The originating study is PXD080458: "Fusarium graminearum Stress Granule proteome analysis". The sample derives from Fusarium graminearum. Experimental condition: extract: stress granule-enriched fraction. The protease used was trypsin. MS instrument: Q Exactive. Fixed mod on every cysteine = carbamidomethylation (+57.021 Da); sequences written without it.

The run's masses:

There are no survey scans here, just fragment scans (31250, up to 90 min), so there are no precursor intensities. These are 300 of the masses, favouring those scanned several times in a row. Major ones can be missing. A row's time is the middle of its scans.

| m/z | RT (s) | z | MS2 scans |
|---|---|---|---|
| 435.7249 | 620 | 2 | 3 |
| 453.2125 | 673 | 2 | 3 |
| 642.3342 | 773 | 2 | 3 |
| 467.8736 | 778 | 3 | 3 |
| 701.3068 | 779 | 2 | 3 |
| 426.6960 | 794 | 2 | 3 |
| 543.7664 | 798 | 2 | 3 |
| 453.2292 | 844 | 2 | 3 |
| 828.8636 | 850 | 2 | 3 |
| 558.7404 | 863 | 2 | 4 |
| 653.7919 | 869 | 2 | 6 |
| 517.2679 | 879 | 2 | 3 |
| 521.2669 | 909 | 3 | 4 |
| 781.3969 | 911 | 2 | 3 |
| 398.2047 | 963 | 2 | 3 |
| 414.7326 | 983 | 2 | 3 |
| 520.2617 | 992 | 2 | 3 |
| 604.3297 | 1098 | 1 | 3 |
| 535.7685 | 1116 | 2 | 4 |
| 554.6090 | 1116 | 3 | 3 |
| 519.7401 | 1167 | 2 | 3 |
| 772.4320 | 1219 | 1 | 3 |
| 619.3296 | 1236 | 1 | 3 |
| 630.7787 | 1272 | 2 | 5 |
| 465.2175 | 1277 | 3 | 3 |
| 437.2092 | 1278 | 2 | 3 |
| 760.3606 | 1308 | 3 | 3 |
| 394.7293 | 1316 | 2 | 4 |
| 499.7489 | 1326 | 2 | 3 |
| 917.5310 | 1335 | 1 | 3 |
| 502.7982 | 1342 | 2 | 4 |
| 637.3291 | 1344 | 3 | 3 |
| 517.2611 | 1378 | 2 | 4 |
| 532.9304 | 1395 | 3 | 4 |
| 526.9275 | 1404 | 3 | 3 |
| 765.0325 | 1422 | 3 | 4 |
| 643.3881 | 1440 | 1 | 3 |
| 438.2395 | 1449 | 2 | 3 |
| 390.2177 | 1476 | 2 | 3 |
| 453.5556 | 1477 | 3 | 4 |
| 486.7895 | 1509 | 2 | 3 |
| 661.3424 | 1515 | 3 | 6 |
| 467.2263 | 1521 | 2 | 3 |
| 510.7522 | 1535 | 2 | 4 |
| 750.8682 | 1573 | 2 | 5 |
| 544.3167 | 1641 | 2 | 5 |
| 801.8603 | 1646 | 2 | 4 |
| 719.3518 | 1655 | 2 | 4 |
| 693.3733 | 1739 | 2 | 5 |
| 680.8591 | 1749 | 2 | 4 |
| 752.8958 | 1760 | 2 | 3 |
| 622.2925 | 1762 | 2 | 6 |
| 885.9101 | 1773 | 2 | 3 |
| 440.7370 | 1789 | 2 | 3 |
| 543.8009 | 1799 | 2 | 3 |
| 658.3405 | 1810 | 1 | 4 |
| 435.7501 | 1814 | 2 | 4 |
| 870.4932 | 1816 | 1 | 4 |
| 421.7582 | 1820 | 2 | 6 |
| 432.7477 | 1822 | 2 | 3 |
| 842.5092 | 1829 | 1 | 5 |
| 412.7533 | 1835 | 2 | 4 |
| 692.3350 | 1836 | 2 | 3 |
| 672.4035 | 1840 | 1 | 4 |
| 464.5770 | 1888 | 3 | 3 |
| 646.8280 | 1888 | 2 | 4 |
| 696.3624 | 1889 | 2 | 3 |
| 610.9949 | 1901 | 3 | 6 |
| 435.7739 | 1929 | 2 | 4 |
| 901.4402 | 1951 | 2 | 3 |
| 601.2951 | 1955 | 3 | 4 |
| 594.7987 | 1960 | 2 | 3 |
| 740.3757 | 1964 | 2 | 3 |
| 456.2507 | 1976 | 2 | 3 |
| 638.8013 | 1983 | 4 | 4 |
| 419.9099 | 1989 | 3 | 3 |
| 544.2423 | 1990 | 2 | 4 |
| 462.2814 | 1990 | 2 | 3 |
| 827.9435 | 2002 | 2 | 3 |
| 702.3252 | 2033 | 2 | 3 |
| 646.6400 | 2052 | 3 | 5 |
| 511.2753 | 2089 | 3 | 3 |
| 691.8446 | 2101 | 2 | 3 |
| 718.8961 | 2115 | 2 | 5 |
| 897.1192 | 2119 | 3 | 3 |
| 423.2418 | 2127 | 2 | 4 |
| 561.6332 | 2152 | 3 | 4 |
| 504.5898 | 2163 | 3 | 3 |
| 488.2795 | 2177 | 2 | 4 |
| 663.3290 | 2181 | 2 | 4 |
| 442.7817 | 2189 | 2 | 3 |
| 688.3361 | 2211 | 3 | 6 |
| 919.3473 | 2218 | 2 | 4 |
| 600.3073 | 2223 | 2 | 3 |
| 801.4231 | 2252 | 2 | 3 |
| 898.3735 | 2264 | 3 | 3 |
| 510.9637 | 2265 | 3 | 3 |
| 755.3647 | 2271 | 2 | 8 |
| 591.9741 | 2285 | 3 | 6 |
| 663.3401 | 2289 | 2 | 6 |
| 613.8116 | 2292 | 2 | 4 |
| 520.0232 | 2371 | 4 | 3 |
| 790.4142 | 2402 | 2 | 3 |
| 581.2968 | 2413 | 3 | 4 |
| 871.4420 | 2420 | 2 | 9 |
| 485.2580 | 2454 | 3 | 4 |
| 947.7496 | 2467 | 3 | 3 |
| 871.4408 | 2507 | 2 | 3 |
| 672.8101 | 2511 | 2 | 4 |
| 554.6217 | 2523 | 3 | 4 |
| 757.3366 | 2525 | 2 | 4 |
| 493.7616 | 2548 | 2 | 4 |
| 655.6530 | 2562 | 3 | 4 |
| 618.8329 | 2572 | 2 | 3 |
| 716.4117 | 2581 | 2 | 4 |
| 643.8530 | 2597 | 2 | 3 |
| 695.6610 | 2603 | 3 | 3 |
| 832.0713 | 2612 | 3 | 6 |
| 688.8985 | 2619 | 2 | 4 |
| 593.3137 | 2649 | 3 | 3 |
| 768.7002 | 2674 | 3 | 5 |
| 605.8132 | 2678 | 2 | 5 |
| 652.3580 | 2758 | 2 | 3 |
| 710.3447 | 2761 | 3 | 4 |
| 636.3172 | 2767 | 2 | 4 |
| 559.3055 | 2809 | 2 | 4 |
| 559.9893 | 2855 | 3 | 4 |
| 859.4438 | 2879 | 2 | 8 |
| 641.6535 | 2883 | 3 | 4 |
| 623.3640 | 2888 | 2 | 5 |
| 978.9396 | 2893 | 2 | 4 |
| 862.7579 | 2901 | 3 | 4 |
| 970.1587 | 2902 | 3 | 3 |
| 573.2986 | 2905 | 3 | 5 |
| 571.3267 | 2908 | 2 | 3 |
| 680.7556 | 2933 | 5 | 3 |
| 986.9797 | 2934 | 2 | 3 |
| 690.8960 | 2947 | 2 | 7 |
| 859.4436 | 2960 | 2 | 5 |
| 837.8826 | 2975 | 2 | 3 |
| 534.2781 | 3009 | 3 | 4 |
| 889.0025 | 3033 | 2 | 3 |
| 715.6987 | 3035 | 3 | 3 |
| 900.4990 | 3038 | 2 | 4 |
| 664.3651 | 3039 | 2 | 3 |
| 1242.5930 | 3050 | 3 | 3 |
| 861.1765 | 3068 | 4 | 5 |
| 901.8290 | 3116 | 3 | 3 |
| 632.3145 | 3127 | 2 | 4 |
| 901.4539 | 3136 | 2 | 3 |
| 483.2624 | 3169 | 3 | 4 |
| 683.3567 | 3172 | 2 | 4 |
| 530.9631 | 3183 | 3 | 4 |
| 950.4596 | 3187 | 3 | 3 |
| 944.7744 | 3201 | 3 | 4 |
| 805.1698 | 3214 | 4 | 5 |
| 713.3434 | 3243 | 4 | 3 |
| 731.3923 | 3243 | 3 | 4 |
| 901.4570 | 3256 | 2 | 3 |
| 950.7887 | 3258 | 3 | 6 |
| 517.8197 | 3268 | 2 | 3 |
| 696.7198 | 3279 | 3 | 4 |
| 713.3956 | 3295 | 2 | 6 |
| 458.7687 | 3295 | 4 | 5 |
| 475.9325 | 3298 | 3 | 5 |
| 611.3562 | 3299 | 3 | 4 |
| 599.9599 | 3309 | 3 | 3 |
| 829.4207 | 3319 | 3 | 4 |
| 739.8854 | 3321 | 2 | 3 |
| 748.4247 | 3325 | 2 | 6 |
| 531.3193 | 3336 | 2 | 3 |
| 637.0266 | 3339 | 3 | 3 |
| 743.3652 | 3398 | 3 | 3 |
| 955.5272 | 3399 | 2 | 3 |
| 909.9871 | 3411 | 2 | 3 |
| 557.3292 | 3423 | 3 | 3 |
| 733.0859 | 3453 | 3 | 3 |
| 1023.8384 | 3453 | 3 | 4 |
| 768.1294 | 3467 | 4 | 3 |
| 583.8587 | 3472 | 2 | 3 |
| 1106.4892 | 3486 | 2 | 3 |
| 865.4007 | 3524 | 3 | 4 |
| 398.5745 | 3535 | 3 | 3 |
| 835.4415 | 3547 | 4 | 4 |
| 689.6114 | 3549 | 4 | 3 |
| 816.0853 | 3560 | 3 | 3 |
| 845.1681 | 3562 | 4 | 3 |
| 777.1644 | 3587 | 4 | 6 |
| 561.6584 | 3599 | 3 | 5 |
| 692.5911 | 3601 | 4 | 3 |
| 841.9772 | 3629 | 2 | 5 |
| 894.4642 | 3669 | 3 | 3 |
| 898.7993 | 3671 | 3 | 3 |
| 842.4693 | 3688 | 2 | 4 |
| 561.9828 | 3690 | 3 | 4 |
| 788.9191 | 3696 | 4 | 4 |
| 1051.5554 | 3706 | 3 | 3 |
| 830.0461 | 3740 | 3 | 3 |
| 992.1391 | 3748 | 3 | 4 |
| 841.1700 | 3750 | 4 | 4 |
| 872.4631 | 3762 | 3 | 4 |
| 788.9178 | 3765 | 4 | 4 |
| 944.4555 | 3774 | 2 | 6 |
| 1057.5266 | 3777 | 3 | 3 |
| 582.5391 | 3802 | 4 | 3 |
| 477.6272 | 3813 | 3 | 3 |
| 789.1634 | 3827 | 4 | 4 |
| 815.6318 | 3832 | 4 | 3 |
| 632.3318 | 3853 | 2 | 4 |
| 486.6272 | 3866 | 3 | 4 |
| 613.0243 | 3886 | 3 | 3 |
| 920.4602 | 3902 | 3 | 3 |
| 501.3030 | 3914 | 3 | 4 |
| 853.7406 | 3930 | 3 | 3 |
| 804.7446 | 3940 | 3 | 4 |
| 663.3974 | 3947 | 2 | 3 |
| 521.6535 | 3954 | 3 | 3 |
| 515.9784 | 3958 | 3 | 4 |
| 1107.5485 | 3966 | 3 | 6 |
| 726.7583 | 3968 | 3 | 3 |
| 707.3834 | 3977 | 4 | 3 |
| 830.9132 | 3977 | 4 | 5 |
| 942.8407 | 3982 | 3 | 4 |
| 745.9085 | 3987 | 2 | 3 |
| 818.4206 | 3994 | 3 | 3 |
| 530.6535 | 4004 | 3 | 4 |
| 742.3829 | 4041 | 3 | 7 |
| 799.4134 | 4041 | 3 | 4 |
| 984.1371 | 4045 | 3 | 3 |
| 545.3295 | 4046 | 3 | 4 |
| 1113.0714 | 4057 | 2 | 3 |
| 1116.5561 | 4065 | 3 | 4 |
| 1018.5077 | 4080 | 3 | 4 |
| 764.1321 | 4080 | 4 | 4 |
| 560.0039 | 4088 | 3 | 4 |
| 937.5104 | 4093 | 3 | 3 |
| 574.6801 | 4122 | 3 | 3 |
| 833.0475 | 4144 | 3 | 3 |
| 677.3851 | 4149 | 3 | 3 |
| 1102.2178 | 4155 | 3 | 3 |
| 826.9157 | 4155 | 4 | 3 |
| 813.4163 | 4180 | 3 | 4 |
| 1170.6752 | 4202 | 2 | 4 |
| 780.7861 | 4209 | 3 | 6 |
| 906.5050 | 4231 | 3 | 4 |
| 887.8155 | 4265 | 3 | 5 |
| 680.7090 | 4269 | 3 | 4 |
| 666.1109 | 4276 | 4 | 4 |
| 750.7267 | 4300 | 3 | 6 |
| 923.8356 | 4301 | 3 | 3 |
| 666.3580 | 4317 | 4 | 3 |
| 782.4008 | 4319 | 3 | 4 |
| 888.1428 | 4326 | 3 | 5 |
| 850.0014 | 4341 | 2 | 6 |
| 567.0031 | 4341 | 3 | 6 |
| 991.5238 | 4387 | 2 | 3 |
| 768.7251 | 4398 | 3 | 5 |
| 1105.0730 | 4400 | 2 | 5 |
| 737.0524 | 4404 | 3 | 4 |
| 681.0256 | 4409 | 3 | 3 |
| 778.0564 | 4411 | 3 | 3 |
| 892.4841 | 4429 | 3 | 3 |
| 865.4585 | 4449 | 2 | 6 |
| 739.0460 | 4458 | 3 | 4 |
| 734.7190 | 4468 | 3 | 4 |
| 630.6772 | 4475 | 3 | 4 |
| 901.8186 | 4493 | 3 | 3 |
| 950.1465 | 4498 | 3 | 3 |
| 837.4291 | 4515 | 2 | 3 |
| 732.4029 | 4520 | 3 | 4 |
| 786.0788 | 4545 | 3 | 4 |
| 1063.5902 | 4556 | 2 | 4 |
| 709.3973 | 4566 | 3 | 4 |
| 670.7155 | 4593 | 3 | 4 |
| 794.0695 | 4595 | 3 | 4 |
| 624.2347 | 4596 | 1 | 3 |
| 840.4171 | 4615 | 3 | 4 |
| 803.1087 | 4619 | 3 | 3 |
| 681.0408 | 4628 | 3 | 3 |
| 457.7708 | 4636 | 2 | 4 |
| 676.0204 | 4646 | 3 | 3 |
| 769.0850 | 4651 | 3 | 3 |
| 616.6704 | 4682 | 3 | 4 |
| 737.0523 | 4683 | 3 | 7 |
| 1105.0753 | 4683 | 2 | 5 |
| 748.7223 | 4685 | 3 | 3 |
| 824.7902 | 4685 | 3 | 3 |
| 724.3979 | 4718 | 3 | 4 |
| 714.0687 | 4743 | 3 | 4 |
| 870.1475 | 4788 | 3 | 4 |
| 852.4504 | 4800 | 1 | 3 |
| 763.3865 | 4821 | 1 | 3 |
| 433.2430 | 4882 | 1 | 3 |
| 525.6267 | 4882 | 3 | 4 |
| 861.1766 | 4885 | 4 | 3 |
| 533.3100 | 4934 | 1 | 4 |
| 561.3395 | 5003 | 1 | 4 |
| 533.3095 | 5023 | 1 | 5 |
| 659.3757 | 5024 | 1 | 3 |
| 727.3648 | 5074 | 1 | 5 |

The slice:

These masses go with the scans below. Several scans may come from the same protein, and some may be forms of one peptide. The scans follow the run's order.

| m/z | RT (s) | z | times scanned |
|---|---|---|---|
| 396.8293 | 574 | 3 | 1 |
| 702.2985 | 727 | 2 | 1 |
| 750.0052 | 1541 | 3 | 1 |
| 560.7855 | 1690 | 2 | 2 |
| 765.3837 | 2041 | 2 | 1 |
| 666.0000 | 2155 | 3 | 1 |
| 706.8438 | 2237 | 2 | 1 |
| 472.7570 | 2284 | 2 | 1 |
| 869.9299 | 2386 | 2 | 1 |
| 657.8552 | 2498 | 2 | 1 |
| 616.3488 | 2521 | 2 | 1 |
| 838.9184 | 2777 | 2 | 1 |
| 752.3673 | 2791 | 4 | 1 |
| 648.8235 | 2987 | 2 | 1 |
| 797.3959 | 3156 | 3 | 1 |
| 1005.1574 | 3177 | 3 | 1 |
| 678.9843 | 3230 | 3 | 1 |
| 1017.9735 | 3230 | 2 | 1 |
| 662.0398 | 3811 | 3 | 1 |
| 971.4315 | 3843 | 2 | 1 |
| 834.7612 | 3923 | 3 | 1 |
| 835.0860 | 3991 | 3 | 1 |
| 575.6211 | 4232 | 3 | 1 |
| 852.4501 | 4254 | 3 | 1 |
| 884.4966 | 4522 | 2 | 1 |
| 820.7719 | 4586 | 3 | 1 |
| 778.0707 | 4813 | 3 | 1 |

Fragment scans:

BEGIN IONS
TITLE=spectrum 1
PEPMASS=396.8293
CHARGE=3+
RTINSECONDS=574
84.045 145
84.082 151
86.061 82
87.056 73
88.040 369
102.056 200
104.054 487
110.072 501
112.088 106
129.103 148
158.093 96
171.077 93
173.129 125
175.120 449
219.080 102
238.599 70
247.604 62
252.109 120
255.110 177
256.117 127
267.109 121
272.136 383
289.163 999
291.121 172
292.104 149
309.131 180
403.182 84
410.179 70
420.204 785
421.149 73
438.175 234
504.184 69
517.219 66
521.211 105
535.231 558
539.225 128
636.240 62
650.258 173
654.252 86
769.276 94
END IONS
Top hit: GNHETDDMNR
Match confidence: 0.99
Protein: Serine/threonine-protein phosphatase (FUG_LOCUS421361, A0A2H3HEC5, Gibberella zeae)
Annotation:
E-H2O immonium 84.05
N immonium 87.06
D immonium 88.04
E immonium 102.06
M immonium 104.05
H immonium 110.07
R-NH3 immonium 112.09
y1-NH3 158.09
y1 175.12
int. NH 252.11
int. HE 267.11
y2-NH3 272.14
y2 289.16
b3-H2O 291.12
b3-NH3 292.10
b3 309.13
y3-NH3 403.18
a4 410.18
y3 420.20
b4-NH3 421.15
b4 438.18
y4-H2O 517.22
b5-H2O 521.21
y4 535.23
b5 539.23
b6-H2O 636.24
y5 650.26
b6 654.25
b7 769.28

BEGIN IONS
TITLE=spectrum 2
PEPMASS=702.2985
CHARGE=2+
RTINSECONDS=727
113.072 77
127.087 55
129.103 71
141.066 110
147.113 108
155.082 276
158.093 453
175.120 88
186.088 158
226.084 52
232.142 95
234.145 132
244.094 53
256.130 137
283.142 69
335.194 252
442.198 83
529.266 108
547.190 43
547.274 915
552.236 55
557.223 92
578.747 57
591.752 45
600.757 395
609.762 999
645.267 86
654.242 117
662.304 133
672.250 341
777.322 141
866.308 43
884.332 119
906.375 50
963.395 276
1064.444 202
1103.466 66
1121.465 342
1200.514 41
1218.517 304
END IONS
Top hit: NAPGTGEDDPDTSK
Match confidence: 0.99
Protein: UDP-N-acetylglucosamine diphosphorylase (FUG_LOCUS258035, A0A2H3HQG1, Gibberella zeae)
Annotation:
int. PG-CO 127.09
y1-H2O 129.10
y1 147.11
int. PG 155.08
a2 158.09
b2 186.09
y2 234.15
int. PGT 256.13
b3 283.14
y3 335.19
int. PGTGE 442.20
y5-H2O 529.27
y5 547.27
y11-H2O 2+ 552.24
int. PGTGED 557.22
y12-H2O 2+ 600.76
y12 2+ 609.76
y6 662.30
y7 777.32
y8 906.38
y9 963.40
y10 1064.44
y11 1121.47
y12-H2O 1200.51
y12 1218.52

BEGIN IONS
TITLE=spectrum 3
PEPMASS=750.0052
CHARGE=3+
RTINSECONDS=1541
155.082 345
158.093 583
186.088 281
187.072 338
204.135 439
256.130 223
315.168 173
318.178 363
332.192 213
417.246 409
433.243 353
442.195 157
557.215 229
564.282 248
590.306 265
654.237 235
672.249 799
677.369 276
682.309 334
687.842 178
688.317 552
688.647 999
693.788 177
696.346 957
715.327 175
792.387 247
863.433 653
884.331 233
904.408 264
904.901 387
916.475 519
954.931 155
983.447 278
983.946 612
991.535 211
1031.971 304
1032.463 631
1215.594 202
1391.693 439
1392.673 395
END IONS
Against scan 2, this peptide measures about 844.41 Da heavier. Recurring here: that scan's b2. Shifted by that mass, divided by the ion's charge: scan 2's y1 to 991.54 (y9 here), y5 to 1391.69 (y13 here), y12 2+ to 1031.97 (y20 2+ here).
Top hit: NAPGTGEDDPDTSKADIMTQGK
Match confidence: 0.99
Protein: UDP-N-acetylglucosamine diphosphorylase (FUG_LOCUS258035, A0A2H3HQG1, Gibberella zeae)
Annotation:
int. PG 155.08
a2 158.09
b2 186.09
int. GE 187.07
y2 204.14
int. PGT 256.13
y3-NH3 315.17
y3 332.19
y4 433.24
int. PGTGE 442.20
y5 564.28
y11 2+ 590.31
y6 677.37
y13-NH3 2+ 687.84
y20 3+ 688.32
y20 3+ iso1 688.65
y13 2+ 696.35
y7 792.39
y8 863.43
y17 2+ 904.41
y18 2+ 954.93
y19 2+ 983.45
y19 2+ iso1 983.95
y9 991.54
y20 2+ 1031.97
y13 1391.69

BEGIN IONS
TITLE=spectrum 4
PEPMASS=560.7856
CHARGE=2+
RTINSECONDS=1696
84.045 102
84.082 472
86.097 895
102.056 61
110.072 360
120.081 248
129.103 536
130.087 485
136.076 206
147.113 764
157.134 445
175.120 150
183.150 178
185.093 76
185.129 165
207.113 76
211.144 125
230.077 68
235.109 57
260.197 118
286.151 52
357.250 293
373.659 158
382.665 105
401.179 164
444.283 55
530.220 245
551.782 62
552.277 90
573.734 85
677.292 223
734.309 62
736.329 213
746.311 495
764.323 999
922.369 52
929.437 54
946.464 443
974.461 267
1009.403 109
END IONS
Top hit: REDEFSPLK
Match confidence: 0.99
Protein: UDP-N-acetylglucosamine diphosphorylase (FUG_LOCUS258035, A0A2H3HQG1, Gibberella zeae)
Annotation:
E-H2O immonium 84.05
K-NH3 immonium 84.08
L/I immonium 86.10
E immonium 102.06
F immonium 120.08
y1-H2O 129.10
y1-NH3 130.09
y1 147.11
int. PL-CO 183.15
int. SP 185.09
int. FS-CO 207.11
int. PL 211.14
int. FS 235.11
y2 260.20
b2 286.15
y3 357.25
b6-H2O 2+ 373.66
b6 2+ 382.67
b3 401.18
y4 444.28
b4 530.22
precursor-H2O 2+ 551.78
precursor-NH3 2+ 552.28
b5 677.29
a6 736.33
b6-H2O 746.31
b6 764.32
a8 946.46
b8 974.46

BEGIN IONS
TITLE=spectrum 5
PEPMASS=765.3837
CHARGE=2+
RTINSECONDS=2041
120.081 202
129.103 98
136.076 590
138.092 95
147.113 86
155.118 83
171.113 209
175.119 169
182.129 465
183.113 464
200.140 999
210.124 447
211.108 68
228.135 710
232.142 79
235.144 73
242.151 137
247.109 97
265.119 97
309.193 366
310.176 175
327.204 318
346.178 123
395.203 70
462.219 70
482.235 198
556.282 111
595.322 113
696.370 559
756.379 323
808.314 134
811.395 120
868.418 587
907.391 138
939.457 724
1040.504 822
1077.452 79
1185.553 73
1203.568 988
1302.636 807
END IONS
Top hit: QVVYTAGDTISYGR
Match confidence: 0.99
Protein: Chromosome 4, complete genome (FGRAMPH1_01T22449, A0A1C3YL14, Gibberella zeae)
Annotation:
Y immonium 136.08
y1 175.12
a2 200.14
b2-H2O 210.12
b2-NH3 211.11
b2 228.14
y2 232.14
int. YT-H2O 247.11
int. YT 265.12
b3-H2O 309.19
b3-NH3 310.18
b3 327.20
y3 395.20
y4 482.24
y5 595.32
y6 696.37
precursor-H2O 2+ 756.38
y7 811.40
y8 868.42
y9 939.46
y10 1040.50
y11-H2O 1185.55
y11 1203.57
y12 1302.64
Likely interfering peptide: IGAFSM[+15.9949]VCADADEK, charge 2, m/z 765.33; its peaks: y1 147.11, b2 171.11, b3 242.15, y4 462.22, y7 808.31, y8 907.39

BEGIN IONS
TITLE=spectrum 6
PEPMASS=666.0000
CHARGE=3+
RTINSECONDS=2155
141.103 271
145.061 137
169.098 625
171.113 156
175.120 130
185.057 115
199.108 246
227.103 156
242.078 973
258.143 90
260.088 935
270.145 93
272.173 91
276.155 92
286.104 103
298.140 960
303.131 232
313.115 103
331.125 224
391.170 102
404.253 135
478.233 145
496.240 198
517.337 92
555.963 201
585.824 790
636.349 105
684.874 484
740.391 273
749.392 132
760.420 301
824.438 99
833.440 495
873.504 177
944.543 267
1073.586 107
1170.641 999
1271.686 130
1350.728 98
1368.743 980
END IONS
Top hit: GSDAPAEPTPEALNELKEK
Match confidence: 0.99
Protein: UDP-N-acetylglucosamine diphosphorylase (FUG_LOCUS258035, A0A2H3HQG1, Gibberella zeae)
Annotation:
int. AP-CO 141.10
b2 145.06
int. AP 169.10
int. PT-CO 171.11
int. PT 199.11
int. EP 227.10
b3-H2O 242.08
y2-H2O 258.14
b3 260.09
y2 276.16
int. PAE 298.14
a4 303.13
b4-H2O 313.12
b4 331.13
y3 404.25
int. PAEPT 496.24
y4 517.34
y10 2+ 585.82
y11 2+ 636.35
y12 2+ 684.87
y13-H2O 2+ 740.39
y13 2+ 749.39
y6 760.42
y15-H2O 2+ 824.44
y15 2+ 833.44
y7 873.50
y8 944.54
y9 1073.59
y10 1170.64
y11 1271.69
y12-H2O 1350.73
y12 1368.74

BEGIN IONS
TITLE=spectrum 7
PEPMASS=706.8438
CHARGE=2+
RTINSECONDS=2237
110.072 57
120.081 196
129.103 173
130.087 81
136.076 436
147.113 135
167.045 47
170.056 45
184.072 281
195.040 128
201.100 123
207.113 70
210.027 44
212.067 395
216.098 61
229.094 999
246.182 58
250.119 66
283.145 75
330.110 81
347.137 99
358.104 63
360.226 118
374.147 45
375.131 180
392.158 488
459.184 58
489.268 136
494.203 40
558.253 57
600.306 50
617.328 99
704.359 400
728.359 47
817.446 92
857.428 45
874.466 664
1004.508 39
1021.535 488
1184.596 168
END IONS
Top hit: NNYFGLSQENVK
Match confidence: 0.99
Protein: UDP-N-acetylglucosamine diphosphorylase (FUG_LOCUS258035, A0A2H3HQG1, Gibberella zeae)
Annotation:
F immonium 120.08
y1-H2O 129.10
y1-NH3 130.09
Y immonium 136.08
y1 147.11
a2 201.10
b2-NH3 212.07
int. SQ 216.10
b2 229.09
y2 246.18
y3 360.23
b3-H2O 374.15
b3-NH3 375.13
b3 392.16
int. SQEN 459.18
y4 489.27
y5-NH3 600.31
y5 617.33
y6 704.36
y7 817.45
y8 874.47
y9-NH3 1004.51
y9 1021.54
y10 1184.60

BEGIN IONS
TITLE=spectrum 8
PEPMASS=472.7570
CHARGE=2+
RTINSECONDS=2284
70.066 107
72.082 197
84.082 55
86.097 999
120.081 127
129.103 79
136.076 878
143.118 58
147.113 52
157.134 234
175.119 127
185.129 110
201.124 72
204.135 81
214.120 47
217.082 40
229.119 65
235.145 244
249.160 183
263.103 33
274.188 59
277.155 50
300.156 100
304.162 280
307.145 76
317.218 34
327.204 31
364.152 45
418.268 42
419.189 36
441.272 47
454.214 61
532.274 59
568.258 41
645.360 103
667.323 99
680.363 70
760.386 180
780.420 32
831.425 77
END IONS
Top hit: LADLLDER
Match confidence: 0.99
Protein: Chromosome 4, complete genome (FGRAMPH1_01T22449, A0A1C3YL14, Gibberella zeae)
Annotation:
L/I immonium 86.10
a2 157.13
y1 175.12
b2 185.13
int. DL-CO 201.12
int. DL 229.12
b3 300.16
y2 304.16
y3 419.19
y4 532.27
y5 645.36
y6 760.39
y7 831.43

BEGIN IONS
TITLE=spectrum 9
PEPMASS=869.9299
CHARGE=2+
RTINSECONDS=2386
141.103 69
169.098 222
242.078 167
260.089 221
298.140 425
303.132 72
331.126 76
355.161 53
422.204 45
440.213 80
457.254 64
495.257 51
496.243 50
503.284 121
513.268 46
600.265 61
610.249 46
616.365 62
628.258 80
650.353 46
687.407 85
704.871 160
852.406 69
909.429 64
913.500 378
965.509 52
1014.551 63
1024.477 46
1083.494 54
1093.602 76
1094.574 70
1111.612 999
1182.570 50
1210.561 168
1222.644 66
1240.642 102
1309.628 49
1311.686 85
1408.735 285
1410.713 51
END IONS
Relative to scan 6, the neutral mass is about 257.13 Da lighter. Shared peaks include that scan's b3 and b4. Shifted by that mass, divided by the ion's charge: scan 6's y6 to 503.28 (y4 here), y7 to 616.37 (y5 here), y8 to 687.41 (y6 here), y10 to 913.50 (y8 here), y10 2+ to 457.25 (y8 2+ here).
Top hit: GSDAPAEPTPEALNELK
Match confidence: 0.99
Protein: UDP-N-acetylglucosamine diphosphorylase (FUG_LOCUS258035, A0A2H3HQG1, Gibberella zeae)
Annotation:
int. AP-CO 141.10
int. AP 169.10
b3-H2O 242.08
b3 260.09
int. PAE 298.14
a4 303.13
b4 331.13
int. DAPA 355.16
y8 2+ 457.25
int. PAEPT 496.24
y4 503.28
a7 600.27
b7-H2O 610.25
y5 616.37
b7 628.26
y6 687.41
y13 2+ 704.87
y8 913.50
y9 1014.55
y10-H2O 1093.60
y10-NH3 1094.57
y10 1111.61
y11-H2O 1222.64
y11 1240.64
y12 1311.69
y13 1408.74

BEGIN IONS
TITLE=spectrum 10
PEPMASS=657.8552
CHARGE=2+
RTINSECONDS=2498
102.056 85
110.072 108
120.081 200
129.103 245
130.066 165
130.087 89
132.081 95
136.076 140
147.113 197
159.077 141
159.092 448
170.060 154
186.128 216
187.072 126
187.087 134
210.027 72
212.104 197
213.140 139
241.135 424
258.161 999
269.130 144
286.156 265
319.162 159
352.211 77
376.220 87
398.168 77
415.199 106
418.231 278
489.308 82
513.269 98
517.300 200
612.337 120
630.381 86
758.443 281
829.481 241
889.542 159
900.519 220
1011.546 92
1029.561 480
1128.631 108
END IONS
Top hit: WVEAAGAIVVGDK
Match confidence: 0.99
Protein: UDP-N-acetylglucosamine diphosphorylase (FUG_LOCUS258035, A0A2H3HQG1, Gibberella zeae)
Annotation:
E immonium 102.06
y1-H2O 129.10
y1-NH3 130.09
y1 147.11
W immonium 159.09
a2 258.16
b2 286.16
y3 319.16
b3 415.20
y4 418.23
y5 517.30
y6 630.38
y8 758.44
y9 829.48
y10 900.52
y11-H2O 1011.55
y11 1029.56
y12 1128.63

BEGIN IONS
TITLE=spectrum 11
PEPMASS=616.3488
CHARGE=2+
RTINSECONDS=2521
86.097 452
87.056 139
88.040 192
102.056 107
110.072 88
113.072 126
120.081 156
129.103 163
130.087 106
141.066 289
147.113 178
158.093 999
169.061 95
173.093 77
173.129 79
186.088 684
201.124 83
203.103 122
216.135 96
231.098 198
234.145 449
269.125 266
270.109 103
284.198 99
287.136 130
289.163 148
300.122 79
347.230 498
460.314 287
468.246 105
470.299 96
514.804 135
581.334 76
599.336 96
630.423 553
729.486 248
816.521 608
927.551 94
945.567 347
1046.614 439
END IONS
Top hit: NATESVGLILSK
Match confidence: 0.99
Protein: UDP-N-acetylglucosamine diphosphorylase (FUG_LOCUS258035, A0A2H3HQG1, Gibberella zeae)
Annotation:
L/I immonium 86.10
a1 87.06
E immonium 102.06
y1-H2O 129.10
y1-NH3 130.09
y1 147.11
a2 158.09
b2-NH3 169.06
int. AT 173.09
int. LS-CO 173.13
b2 186.09
int. LS 201.12
int. TE-CO 203.10
y2-H2O 216.14
int. TE 231.10
y2 234.15
b3-H2O 269.13
b3-NH3 270.11
int. GLI 284.20
b3 287.14
y3 347.23
y4 460.31
y10-H2O 2+ 514.80
y6 630.42
y7 729.49
y8 816.52
y9-H2O 927.55
y9 945.57
y10 1046.61

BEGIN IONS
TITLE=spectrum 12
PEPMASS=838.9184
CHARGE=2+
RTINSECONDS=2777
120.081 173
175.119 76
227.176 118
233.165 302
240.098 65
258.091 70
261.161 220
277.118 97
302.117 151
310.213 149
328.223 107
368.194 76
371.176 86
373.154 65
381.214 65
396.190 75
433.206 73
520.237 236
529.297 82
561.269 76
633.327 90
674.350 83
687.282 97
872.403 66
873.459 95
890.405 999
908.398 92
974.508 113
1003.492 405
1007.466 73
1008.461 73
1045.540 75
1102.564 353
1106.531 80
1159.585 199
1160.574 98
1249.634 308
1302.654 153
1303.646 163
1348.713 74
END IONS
Top hit: IFEQGVLPCISNDGK
Match confidence: 0.99
Protein: UDP-N-acetylglucosamine diphosphorylase (FUG_LOCUS258035, A0A2H3HQG1, Gibberella zeae)
Annotation:
F immonium 120.08
a2 233.17
int. PC 258.09
b2 261.16
int. FE 277.12
int. VLP 310.21
int. LPC 371.18
y4 433.21
y5 520.24
y6 633.33
b6 674.35
int. PCISND 687.28
y8-H2O 872.40
y8 890.41
y9 1003.49
y10 1102.56
y11 1159.59

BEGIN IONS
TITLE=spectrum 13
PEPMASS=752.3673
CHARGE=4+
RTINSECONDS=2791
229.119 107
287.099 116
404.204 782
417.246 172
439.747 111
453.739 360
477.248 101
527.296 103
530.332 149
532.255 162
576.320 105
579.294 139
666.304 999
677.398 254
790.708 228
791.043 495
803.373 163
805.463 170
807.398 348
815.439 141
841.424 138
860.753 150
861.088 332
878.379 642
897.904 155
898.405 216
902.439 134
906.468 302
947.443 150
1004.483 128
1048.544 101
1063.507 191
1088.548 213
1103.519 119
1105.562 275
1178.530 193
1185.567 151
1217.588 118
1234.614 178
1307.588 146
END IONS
Top hit: unknown

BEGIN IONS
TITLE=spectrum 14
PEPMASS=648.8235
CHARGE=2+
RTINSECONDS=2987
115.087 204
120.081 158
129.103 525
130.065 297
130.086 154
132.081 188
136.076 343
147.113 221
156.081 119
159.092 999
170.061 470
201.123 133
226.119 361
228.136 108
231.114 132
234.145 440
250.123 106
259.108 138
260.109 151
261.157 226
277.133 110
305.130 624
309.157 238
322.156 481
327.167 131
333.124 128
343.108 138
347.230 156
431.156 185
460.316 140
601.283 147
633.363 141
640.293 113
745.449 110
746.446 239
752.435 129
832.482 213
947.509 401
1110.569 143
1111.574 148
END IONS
Top hit: WYDSGLDLISK
Match confidence: 0.90
Protein: UDP-N-acetylglucosamine diphosphorylase (FUG_LOCUS258035, A0A2H3HQG1, Gibberella zeae)
Annotation:
y1-H2O 129.10
y1-NH3 130.09
Y immonium 136.08
y1 147.11
W immonium 159.09
y2 234.15
a2 322.16
y3 347.23
y4 460.32
y7 745.45
y8 832.48
y9 947.51
y10 1110.57
y10 iso1 1111.57

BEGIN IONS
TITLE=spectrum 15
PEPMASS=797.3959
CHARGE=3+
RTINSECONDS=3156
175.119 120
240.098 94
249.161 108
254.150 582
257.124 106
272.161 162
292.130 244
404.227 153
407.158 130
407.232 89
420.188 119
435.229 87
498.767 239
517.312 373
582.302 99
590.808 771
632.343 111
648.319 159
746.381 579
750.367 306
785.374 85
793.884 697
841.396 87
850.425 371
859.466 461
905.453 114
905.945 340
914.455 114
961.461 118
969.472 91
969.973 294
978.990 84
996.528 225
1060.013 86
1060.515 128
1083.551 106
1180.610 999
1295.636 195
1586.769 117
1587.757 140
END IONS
Top hit: GTLYQQLSGFDPSHINDITQR
Match confidence: 0.99
Protein: UDP-N-acetylglucosamine diphosphorylase (FUG_LOCUS258035, A0A2H3HQG1, Gibberella zeae)
Annotation:
y1 175.12
b3-H2O 254.15
int. QQ 257.12
b3 272.16
int. YQ 292.13
y3 404.23
int. SGFD 407.16
a4 407.23
int. YQQ 420.19
b4 435.23
y8 2+ 498.77
y4 517.31
y10 2+ 590.81
y5 632.34
y11 2+ 648.32
y6 746.38
y13 2+ 750.37
y14-NH3 2+ 785.37
y14 2+ 793.88
y15 2+ 850.43
y7 859.47
y16-H2O 2+ 905.45
y16-NH3 2+ 905.95
y16 2+ 914.46
y17-H2O 2+ 969.47
y17-NH3 2+ 969.97
y8 996.53
y18 2+ 1060.01
y18 2+ iso1 1060.52
y9 1083.55
y10 1180.61
y11 1295.64
y14 1586.77

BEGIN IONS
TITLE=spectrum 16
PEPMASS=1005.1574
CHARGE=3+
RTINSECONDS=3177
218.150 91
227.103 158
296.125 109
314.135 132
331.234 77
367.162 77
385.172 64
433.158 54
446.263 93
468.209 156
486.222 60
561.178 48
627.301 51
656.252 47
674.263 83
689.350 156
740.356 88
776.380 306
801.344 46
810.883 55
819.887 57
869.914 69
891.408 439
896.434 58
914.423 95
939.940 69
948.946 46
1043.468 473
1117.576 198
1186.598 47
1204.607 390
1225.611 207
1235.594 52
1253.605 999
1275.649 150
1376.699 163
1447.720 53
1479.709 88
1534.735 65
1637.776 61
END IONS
Top hit: TSDEPDRLEPLPESATASILDSGADDIAK
Match confidence: 0.99
Protein: UDP-N-acetylglucosamine diphosphorylase (FUG_LOCUS258035, A0A2H3HQG1, Gibberella zeae)
Annotation:
y2 218.15
int. EP 227.10
int. PES-H2O 296.13
int. PES 314.14
y3 331.23
int. PESA 385.17
b4 433.16
y4 446.26
int. PESAT 486.22
b11 2+ 627.30
y7 689.35
b13 2+ 740.36
y8 776.38
b7 801.34
b15-NH3 2+ 810.88
b16 2+ 869.91
y9 891.41
b17-H2O 2+ 896.43
b8 914.42
b18-H2O 2+ 939.94
b18 2+ 948.95
b9 1043.47
y11 1117.58
y12-H2O 1186.60
y12 1204.61
a11 1225.61
b11-H2O 1235.59
b11 1253.61
y13 1275.65
y14 1376.70
y15 1447.72
b13 1479.71
b15 1637.78

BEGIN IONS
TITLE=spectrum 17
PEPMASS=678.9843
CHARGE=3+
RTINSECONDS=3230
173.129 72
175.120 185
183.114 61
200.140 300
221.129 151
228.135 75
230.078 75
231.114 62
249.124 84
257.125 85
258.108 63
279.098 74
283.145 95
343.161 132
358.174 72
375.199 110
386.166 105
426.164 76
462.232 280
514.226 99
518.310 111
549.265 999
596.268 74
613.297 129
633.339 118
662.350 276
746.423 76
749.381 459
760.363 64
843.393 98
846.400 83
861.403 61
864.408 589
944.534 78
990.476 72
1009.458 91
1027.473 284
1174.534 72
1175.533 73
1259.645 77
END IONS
Top hit: AGQEQVFTFYDSLSSAER
Match confidence: 0.99
Protein: UDP-N-acetylglucosamine diphosphorylase (FUG_LOCUS258035, A0A2H3HQG1, Gibberella zeae)
Annotation:
y1 175.12
int. QV-CO 200.14
int. FT-CO 221.13
int. QV 228.14
int. FT-H2O 231.11
int. FT 249.12
b3 257.13
int. QE 258.11
int. YD 279.10
y3-NH3 358.17
y3 375.20
b4 386.17
int. FYD 426.16
y4 462.23
b5 514.23
y5 549.27
b6-NH3 596.27
b6 613.30
y6 662.35
y7 749.38
b7 760.36
b8-H2O 843.39
y8-H2O 846.40
y8 864.41
b9-H2O 990.48
y9-H2O 1009.46
y9 1027.47
y10 1174.53
y10 iso1 1175.53

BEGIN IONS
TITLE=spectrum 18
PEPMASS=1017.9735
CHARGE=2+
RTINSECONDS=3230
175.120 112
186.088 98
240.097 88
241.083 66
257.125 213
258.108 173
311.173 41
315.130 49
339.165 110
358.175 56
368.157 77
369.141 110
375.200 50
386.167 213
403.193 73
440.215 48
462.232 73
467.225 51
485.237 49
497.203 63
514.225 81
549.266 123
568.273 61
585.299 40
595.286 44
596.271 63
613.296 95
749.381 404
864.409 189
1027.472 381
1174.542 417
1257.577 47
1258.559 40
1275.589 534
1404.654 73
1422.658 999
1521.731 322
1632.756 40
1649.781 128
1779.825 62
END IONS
Same neutral mass as scan 17, in a different charge state and at about the same time. The peaks in common include scan 17's y1, y3, y4, y5, y7, y8, y9 and y10.
Top hit: AGQEQVFTFYDSLSSAER
Match confidence: 0.99
Protein: UDP-N-acetylglucosamine diphosphorylase (FUG_LOCUS258035, A0A2H3HQG1, Gibberella zeae)
Annotation:
y1 175.12
int. GQ 186.09
b3-NH3 240.10
b3 257.13
int. QE 258.11
int. GQE 315.13
y3-NH3 358.18
b4-H2O 368.16
b4-NH3 369.14
y3 375.20
b4 386.17
y4 462.23
int. QEQV 485.24
b5-NH3 497.20
b5 514.23
y5 549.27
a6 585.30
b6-H2O 595.29
b6-NH3 596.27
b6 613.30
y7 749.38
y8 864.41
y9 1027.47
y10 1174.54
y11-H2O 1257.58
y11-NH3 1258.56
y11 1275.59
y12-H2O 1404.65
y12 1422.66
y13 1521.73
y14-NH3 1632.76
y14 1649.78

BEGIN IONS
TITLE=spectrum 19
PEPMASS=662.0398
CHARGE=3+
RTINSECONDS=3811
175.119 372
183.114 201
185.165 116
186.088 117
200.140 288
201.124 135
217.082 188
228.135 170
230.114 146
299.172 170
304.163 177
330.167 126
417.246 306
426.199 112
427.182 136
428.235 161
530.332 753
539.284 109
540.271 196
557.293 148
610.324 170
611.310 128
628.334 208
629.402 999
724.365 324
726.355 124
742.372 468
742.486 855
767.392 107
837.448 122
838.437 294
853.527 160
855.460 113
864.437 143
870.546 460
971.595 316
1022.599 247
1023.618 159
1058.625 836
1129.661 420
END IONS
Top hit: QVSELANLASTQLVLLER
Match confidence: 0.99
Protein: Developmental regulator flbA (FUG_LOCUS356215, A0A2H3G3T5, Gibberella zeae)
Annotation:
y1 175.12
int. AN 186.09
a2 200.14
int. SE 217.08
b2 228.14
int. TQ 230.11
int. LAN 299.17
y2 304.16
int. SEL 330.17
y3 417.25
b4-H2O 426.20
b4-NH3 427.18
y4 530.33
b5-H2O 539.28
b5-NH3 540.27
b5 557.29
b6-H2O 610.32
b6-NH3 611.31
b6 628.33
y5 629.40
b7-H2O 724.37
b7 742.37
y6 742.49
b8-H2O 837.45
b8-NH3 838.44
y7-NH3 853.53
b8 855.46
y7 870.55
y8 971.60
y9 1058.63
y10 1129.66

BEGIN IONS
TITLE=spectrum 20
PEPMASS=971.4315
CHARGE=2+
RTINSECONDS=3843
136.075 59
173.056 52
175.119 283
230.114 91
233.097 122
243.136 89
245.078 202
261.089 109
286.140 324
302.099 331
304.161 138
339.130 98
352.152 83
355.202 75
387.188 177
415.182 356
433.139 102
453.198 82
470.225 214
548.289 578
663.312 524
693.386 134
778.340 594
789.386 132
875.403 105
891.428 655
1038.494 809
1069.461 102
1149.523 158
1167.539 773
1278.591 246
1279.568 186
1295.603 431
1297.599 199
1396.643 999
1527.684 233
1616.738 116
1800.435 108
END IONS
Top hit: LGDEMTQEFIDDMIER
Match confidence: 0.99
Protein: Serine/threonine-protein phosphatase (FUG_LOCUS421361, A0A2H3HEC5, Gibberella zeae)
Annotation:
int. GD 173.06
y1 175.12
int. TQ 230.11
int. MT 233.10
int. IE 243.14
int. DE 245.08
int. EM 261.09
b3 286.14
int. GDE 302.10
y2 304.16
a4 387.19
b4 415.18
int. GDEM 433.14
y4 548.29
y5 663.31
y6 778.34
y7 891.43
y8 1038.49
y9-H2O 1149.52
y9 1167.54
y10 1295.60
y11 1396.64
y12 1527.68

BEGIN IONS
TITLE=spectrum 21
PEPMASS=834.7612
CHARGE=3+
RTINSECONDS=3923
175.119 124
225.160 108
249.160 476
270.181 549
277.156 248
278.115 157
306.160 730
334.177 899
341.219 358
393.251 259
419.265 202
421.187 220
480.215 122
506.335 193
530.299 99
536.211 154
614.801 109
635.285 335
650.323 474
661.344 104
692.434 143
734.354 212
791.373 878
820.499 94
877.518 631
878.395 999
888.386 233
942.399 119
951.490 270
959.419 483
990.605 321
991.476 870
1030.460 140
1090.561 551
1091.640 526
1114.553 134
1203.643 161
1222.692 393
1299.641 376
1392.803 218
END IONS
Top hit: VAVAPDGNGGLYNALVLSGVVDDMR
Match confidence: 0.99
Protein: UDP-N-acetylglucosamine diphosphorylase (FUG_LOCUS258035, A0A2H3HQG1, Gibberella zeae)
Annotation:
y1 175.12
int. LY-CO 249.16
b3 270.18
int. LY 277.16
int. YN 278.12
y2 306.16
int. GLY 334.18
b4 341.22
y3 421.19
y4 536.21
y5 635.29
y6 734.35
y7 791.37
y8 878.40
b11 951.49
y10 1090.56
b12 1114.55
y11 1203.64
b14 1299.64

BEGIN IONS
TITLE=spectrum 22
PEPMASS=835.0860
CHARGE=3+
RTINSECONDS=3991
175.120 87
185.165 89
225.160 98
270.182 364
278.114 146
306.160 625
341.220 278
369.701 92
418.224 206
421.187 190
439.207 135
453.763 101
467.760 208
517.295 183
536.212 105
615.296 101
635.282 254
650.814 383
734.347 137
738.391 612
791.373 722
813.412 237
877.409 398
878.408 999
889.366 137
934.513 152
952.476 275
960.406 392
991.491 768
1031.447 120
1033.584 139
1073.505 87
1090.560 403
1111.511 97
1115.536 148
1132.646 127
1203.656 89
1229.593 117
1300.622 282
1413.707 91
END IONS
Relative to scan 21, this peptide measures about 0.97 Da heavier. The peaks in common include that scan's y2, y3, y4, y5, y6, y7, y8 and y10. Moved by the same mass: that scan's b11 to 952.48, b12 to 1115.54, b14 to 1300.62.
Top hit: VAVAPDGN[+0.9840]GGLYNALVLSGVVDDMR
Match confidence: 0.90
Protein: UDP-N-acetylglucosamine diphosphorylase (FUG_LOCUS258035, A0A2H3HQG1, Gibberella zeae)
Annotation:
y1 175.12
b3 270.18
int. YN 278.11
y2 306.16
b4 341.22
y3 421.19
y4 536.21
y5 635.28
y6 734.35
y7 791.37
y8 878.41
b11 952.48
y9 991.49
y21-NH3 2+ 1073.51
y10 1090.56
b12 1115.54
b13 1229.59
b14 1300.62
b15 1413.71

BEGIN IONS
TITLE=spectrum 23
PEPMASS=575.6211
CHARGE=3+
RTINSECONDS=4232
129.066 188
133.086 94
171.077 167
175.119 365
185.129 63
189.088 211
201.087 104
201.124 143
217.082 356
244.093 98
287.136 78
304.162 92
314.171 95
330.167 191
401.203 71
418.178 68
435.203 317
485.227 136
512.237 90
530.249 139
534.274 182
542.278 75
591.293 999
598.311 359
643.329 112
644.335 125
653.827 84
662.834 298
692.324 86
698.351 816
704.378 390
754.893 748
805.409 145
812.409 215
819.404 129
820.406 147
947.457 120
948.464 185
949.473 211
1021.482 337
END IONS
Top hit: no peptide assigned

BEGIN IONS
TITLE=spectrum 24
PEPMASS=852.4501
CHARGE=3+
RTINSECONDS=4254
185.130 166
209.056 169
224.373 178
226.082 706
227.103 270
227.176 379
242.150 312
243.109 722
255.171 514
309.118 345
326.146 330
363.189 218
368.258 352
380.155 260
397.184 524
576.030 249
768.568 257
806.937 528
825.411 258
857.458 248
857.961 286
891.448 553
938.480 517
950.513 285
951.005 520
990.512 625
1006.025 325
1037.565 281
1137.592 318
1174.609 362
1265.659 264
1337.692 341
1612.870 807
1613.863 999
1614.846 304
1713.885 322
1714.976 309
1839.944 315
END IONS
Top hit: NQTALQSVTPEIVHVLAEVYSEK
Match confidence: 0.90
Protein: Importin N-terminal domain-containing protein (FUG_LOCUS541869, A0A2H3H9U8, Gibberella zeae)
Annotation:
int. AL 185.13
b2-NH3 226.08
int. PE 227.10
int. LQ 242.15
b2 243.11
b3-H2O 326.15
y3 363.19
b4-H2O 397.18
y14 2+ 806.94
y7 825.41
y15 2+ 857.46
y15 2+ iso1 857.96
y8 938.48
y17 2+ 950.51
y18-NH3 2+ 1006.03
y9 1037.57
y10 1174.61
b12-NH3 1265.66
y14 1612.87
y14 iso1 1613.86
y15 1713.89

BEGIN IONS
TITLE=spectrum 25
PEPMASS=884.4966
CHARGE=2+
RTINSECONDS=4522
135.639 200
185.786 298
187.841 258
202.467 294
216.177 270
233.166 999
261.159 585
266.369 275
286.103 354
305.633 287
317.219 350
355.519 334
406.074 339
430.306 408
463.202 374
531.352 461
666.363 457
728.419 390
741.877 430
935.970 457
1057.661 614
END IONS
Top hit: LFSESFSALALATLIGK
Match confidence: 0.90
Protein: Serine/threonine-protein phosphatase (FUG_LOCUS421361, A0A2H3HEC5, Gibberella zeae)
Annotation:
a2 233.17
b2 261.16
y3 317.22
y4 430.31
y5 531.35
y11 1057.66

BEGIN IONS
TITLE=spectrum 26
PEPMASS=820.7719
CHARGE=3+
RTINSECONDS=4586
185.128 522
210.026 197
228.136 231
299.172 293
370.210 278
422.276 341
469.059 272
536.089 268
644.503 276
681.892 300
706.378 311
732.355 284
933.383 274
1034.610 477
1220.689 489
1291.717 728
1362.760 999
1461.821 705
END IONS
Top hit: ALNAGTEGADVVAASVEDLAAIFKK
Match confidence: 0.90
Protein: Chromosome 4, complete genome (FGRAMPH1_01T22449, A0A1C3YL14, Gibberella zeae)
Annotation:
b2 185.13
int. LN 228.14
b3 299.17
b4 370.21
y3 422.28
y13 2+ 681.89
y11 1220.69
y12 1291.72
y13 1362.76
y14 1461.82

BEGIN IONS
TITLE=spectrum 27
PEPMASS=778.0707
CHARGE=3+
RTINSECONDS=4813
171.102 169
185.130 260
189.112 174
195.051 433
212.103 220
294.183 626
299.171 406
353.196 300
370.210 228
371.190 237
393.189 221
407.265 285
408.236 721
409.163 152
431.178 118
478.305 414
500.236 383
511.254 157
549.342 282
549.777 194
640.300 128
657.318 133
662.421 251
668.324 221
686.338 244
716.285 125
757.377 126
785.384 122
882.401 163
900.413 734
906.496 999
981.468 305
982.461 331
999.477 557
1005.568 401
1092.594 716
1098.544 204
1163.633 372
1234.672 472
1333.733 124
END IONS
Compared with scan 26, this peptide measures about 128.10 Da lighter. Recurring here: that scan's b2, b3 and b4. Shifted by that mass: scan 26's y11 to 1092.59 (y10 here), y12 to 1163.63 (y11 here), y13 to 1234.67 (y12 here), y14 to 1333.73 (y13 here).
Top hit: ALNAGTEGADVVAASVEDLAAIFK
Match confidence: 0.99
Protein: Chromosome 4, complete genome (FGRAMPH1_01T22449, A0A1C3YL14, Gibberella zeae)
Annotation:
b2 185.13
y2 294.18
b3 299.17
b4 370.21
int. DLAA 371.19
y3 407.27
int. SVED 431.18
y4 478.31
b6-NH3 511.25
y5 549.34
b7-NH3 640.30
b7 657.32
y6 662.42
b9 785.38
b10-H2O 882.40
b10 900.41
y8 906.50
b11-H2O 981.47
b11-NH3 982.46
b11 999.48
y9 1005.57
y10 1092.59
b12 1098.54
y11 1163.63
y12 1234.67
y13 1333.73

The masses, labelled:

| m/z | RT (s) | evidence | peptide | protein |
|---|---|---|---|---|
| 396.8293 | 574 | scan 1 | GNHETDDMNR | Serine/threonine-protein phosphatase (A0A2H3HEC5) |
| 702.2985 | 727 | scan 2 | NAPGTGEDDPDTSK | UDP-N-acetylglucosamine diphosphorylase (A0A2H3HQG1) |
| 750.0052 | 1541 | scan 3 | NAPGTGEDDPDTSKADIMTQGK | UDP-N-acetylglucosamine diphosphorylase (A0A2H3HQG1) |
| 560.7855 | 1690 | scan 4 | REDEFSPLK | UDP-N-acetylglucosamine diphosphorylase (A0A2H3HQG1) |
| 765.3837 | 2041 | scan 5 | QVVYTAGDTISYGR | Chromosome 4, complete genome (A0A1C3YL14) |
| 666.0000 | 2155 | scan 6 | GSDAPAEPTPEALNELKEK | UDP-N-acetylglucosamine diphosphorylase (A0A2H3HQG1) |
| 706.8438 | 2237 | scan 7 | NNYFGLSQENVK | UDP-N-acetylglucosamine diphosphorylase (A0A2H3HQG1) |
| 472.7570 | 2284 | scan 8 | LADLLDER | Chromosome 4, complete genome (A0A1C3YL14) |
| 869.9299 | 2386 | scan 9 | GSDAPAEPTPEALNELK | UDP-N-acetylglucosamine diphosphorylase (A0A2H3HQG1) |
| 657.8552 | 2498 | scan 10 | WVEAAGAIVVGDK | UDP-N-acetylglucosamine diphosphorylase (A0A2H3HQG1) |
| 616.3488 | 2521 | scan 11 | NATESVGLILSK | UDP-N-acetylglucosamine diphosphorylase (A0A2H3HQG1) |
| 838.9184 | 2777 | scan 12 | IFEQGVLPCISNDGK | UDP-N-acetylglucosamine diphosphorylase (A0A2H3HQG1) |
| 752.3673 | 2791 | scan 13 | unassigned | - |
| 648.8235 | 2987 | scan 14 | WYDSGLDLISK | UDP-N-acetylglucosamine diphosphorylase (A0A2H3HQG1) |
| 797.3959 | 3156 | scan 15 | GTLYQQLSGFDPSHINDITQR | UDP-N-acetylglucosamine diphosphorylase (A0A2H3HQG1) |
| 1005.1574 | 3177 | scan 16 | TSDEPDRLEPLPESATASILDSGADDIAK | UDP-N-acetylglucosamine diphosphorylase (A0A2H3HQG1) |
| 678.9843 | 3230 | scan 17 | AGQEQVFTFYDSLSSAER | UDP-N-acetylglucosamine diphosphorylase (A0A2H3HQG1) |
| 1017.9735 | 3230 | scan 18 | AGQEQVFTFYDSLSSAER | UDP-N-acetylglucosamine diphosphorylase (A0A2H3HQG1) |
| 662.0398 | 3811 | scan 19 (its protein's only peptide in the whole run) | QVSELANLASTQLVLLER | Developmental regulator flbA (A0A2H3G3T5) (rests on one peptide) |
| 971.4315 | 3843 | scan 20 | LGDEMTQEFIDDMIER | Serine/threonine-protein phosphatase (A0A2H3HEC5) |
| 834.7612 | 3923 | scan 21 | VAVAPDGNGGLYNALVLSGVVDDMR | UDP-N-acetylglucosamine diphosphorylase (A0A2H3HQG1) |
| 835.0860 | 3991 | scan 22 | VAVAPDGN[+0.9840]GGLYNALVLSGVVDDMR | UDP-N-acetylglucosamine diphosphorylase (A0A2H3HQG1) |
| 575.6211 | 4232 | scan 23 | unassigned | - |
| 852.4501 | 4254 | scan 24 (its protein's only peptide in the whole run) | NQTALQSVTPEIVHVLAEVYSEK | Importin N-terminal domain-containing protein (A0A2H3H9U8) (rests on one peptide) |
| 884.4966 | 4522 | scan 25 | LFSESFSALALATLIGK | Serine/threonine-protein phosphatase (A0A2H3HEC5) |
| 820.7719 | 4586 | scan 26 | ALNAGTEGADVVAASVEDLAAIFKK | Chromosome 4, complete genome (A0A1C3YL14) |
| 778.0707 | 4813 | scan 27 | ALNAGTEGADVVAASVEDLAAIFK | Chromosome 4, complete genome (A0A1C3YL14) |

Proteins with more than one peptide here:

- Scans 1, 20 and 25: 3 peptides of Serine/threonine-protein phosphatase (FUG_LOCUS421361, A0A2H3HEC5, Gibberella zeae). These scans cover residues 155-170, 275-284 and 303-319 of its 473 residues.
- Scans 2, 3, 4, 6, 7, 9, 10, 11, 12, 14, 15, 16, 17, 18, 21 and 22: 14 peptides of UDP-N-acetylglucosamine diphosphorylase (FUG_LOCUS258035, A0A2H3HQG1, Gibberella zeae). These scans cover residues 13-31, 35-73, 80-119, 199-225, 234-258, 302-313, 421-451 and 453-465 of its 500 residues.
- Scans 5, 8, 26 and 27: 4 peptides of Chromosome 4, complete genome (FGRAMPH1_01T22449, A0A1C3YL14, Gibberella zeae). These scans cover residues 83-107 and 240-261 of its 332 residues.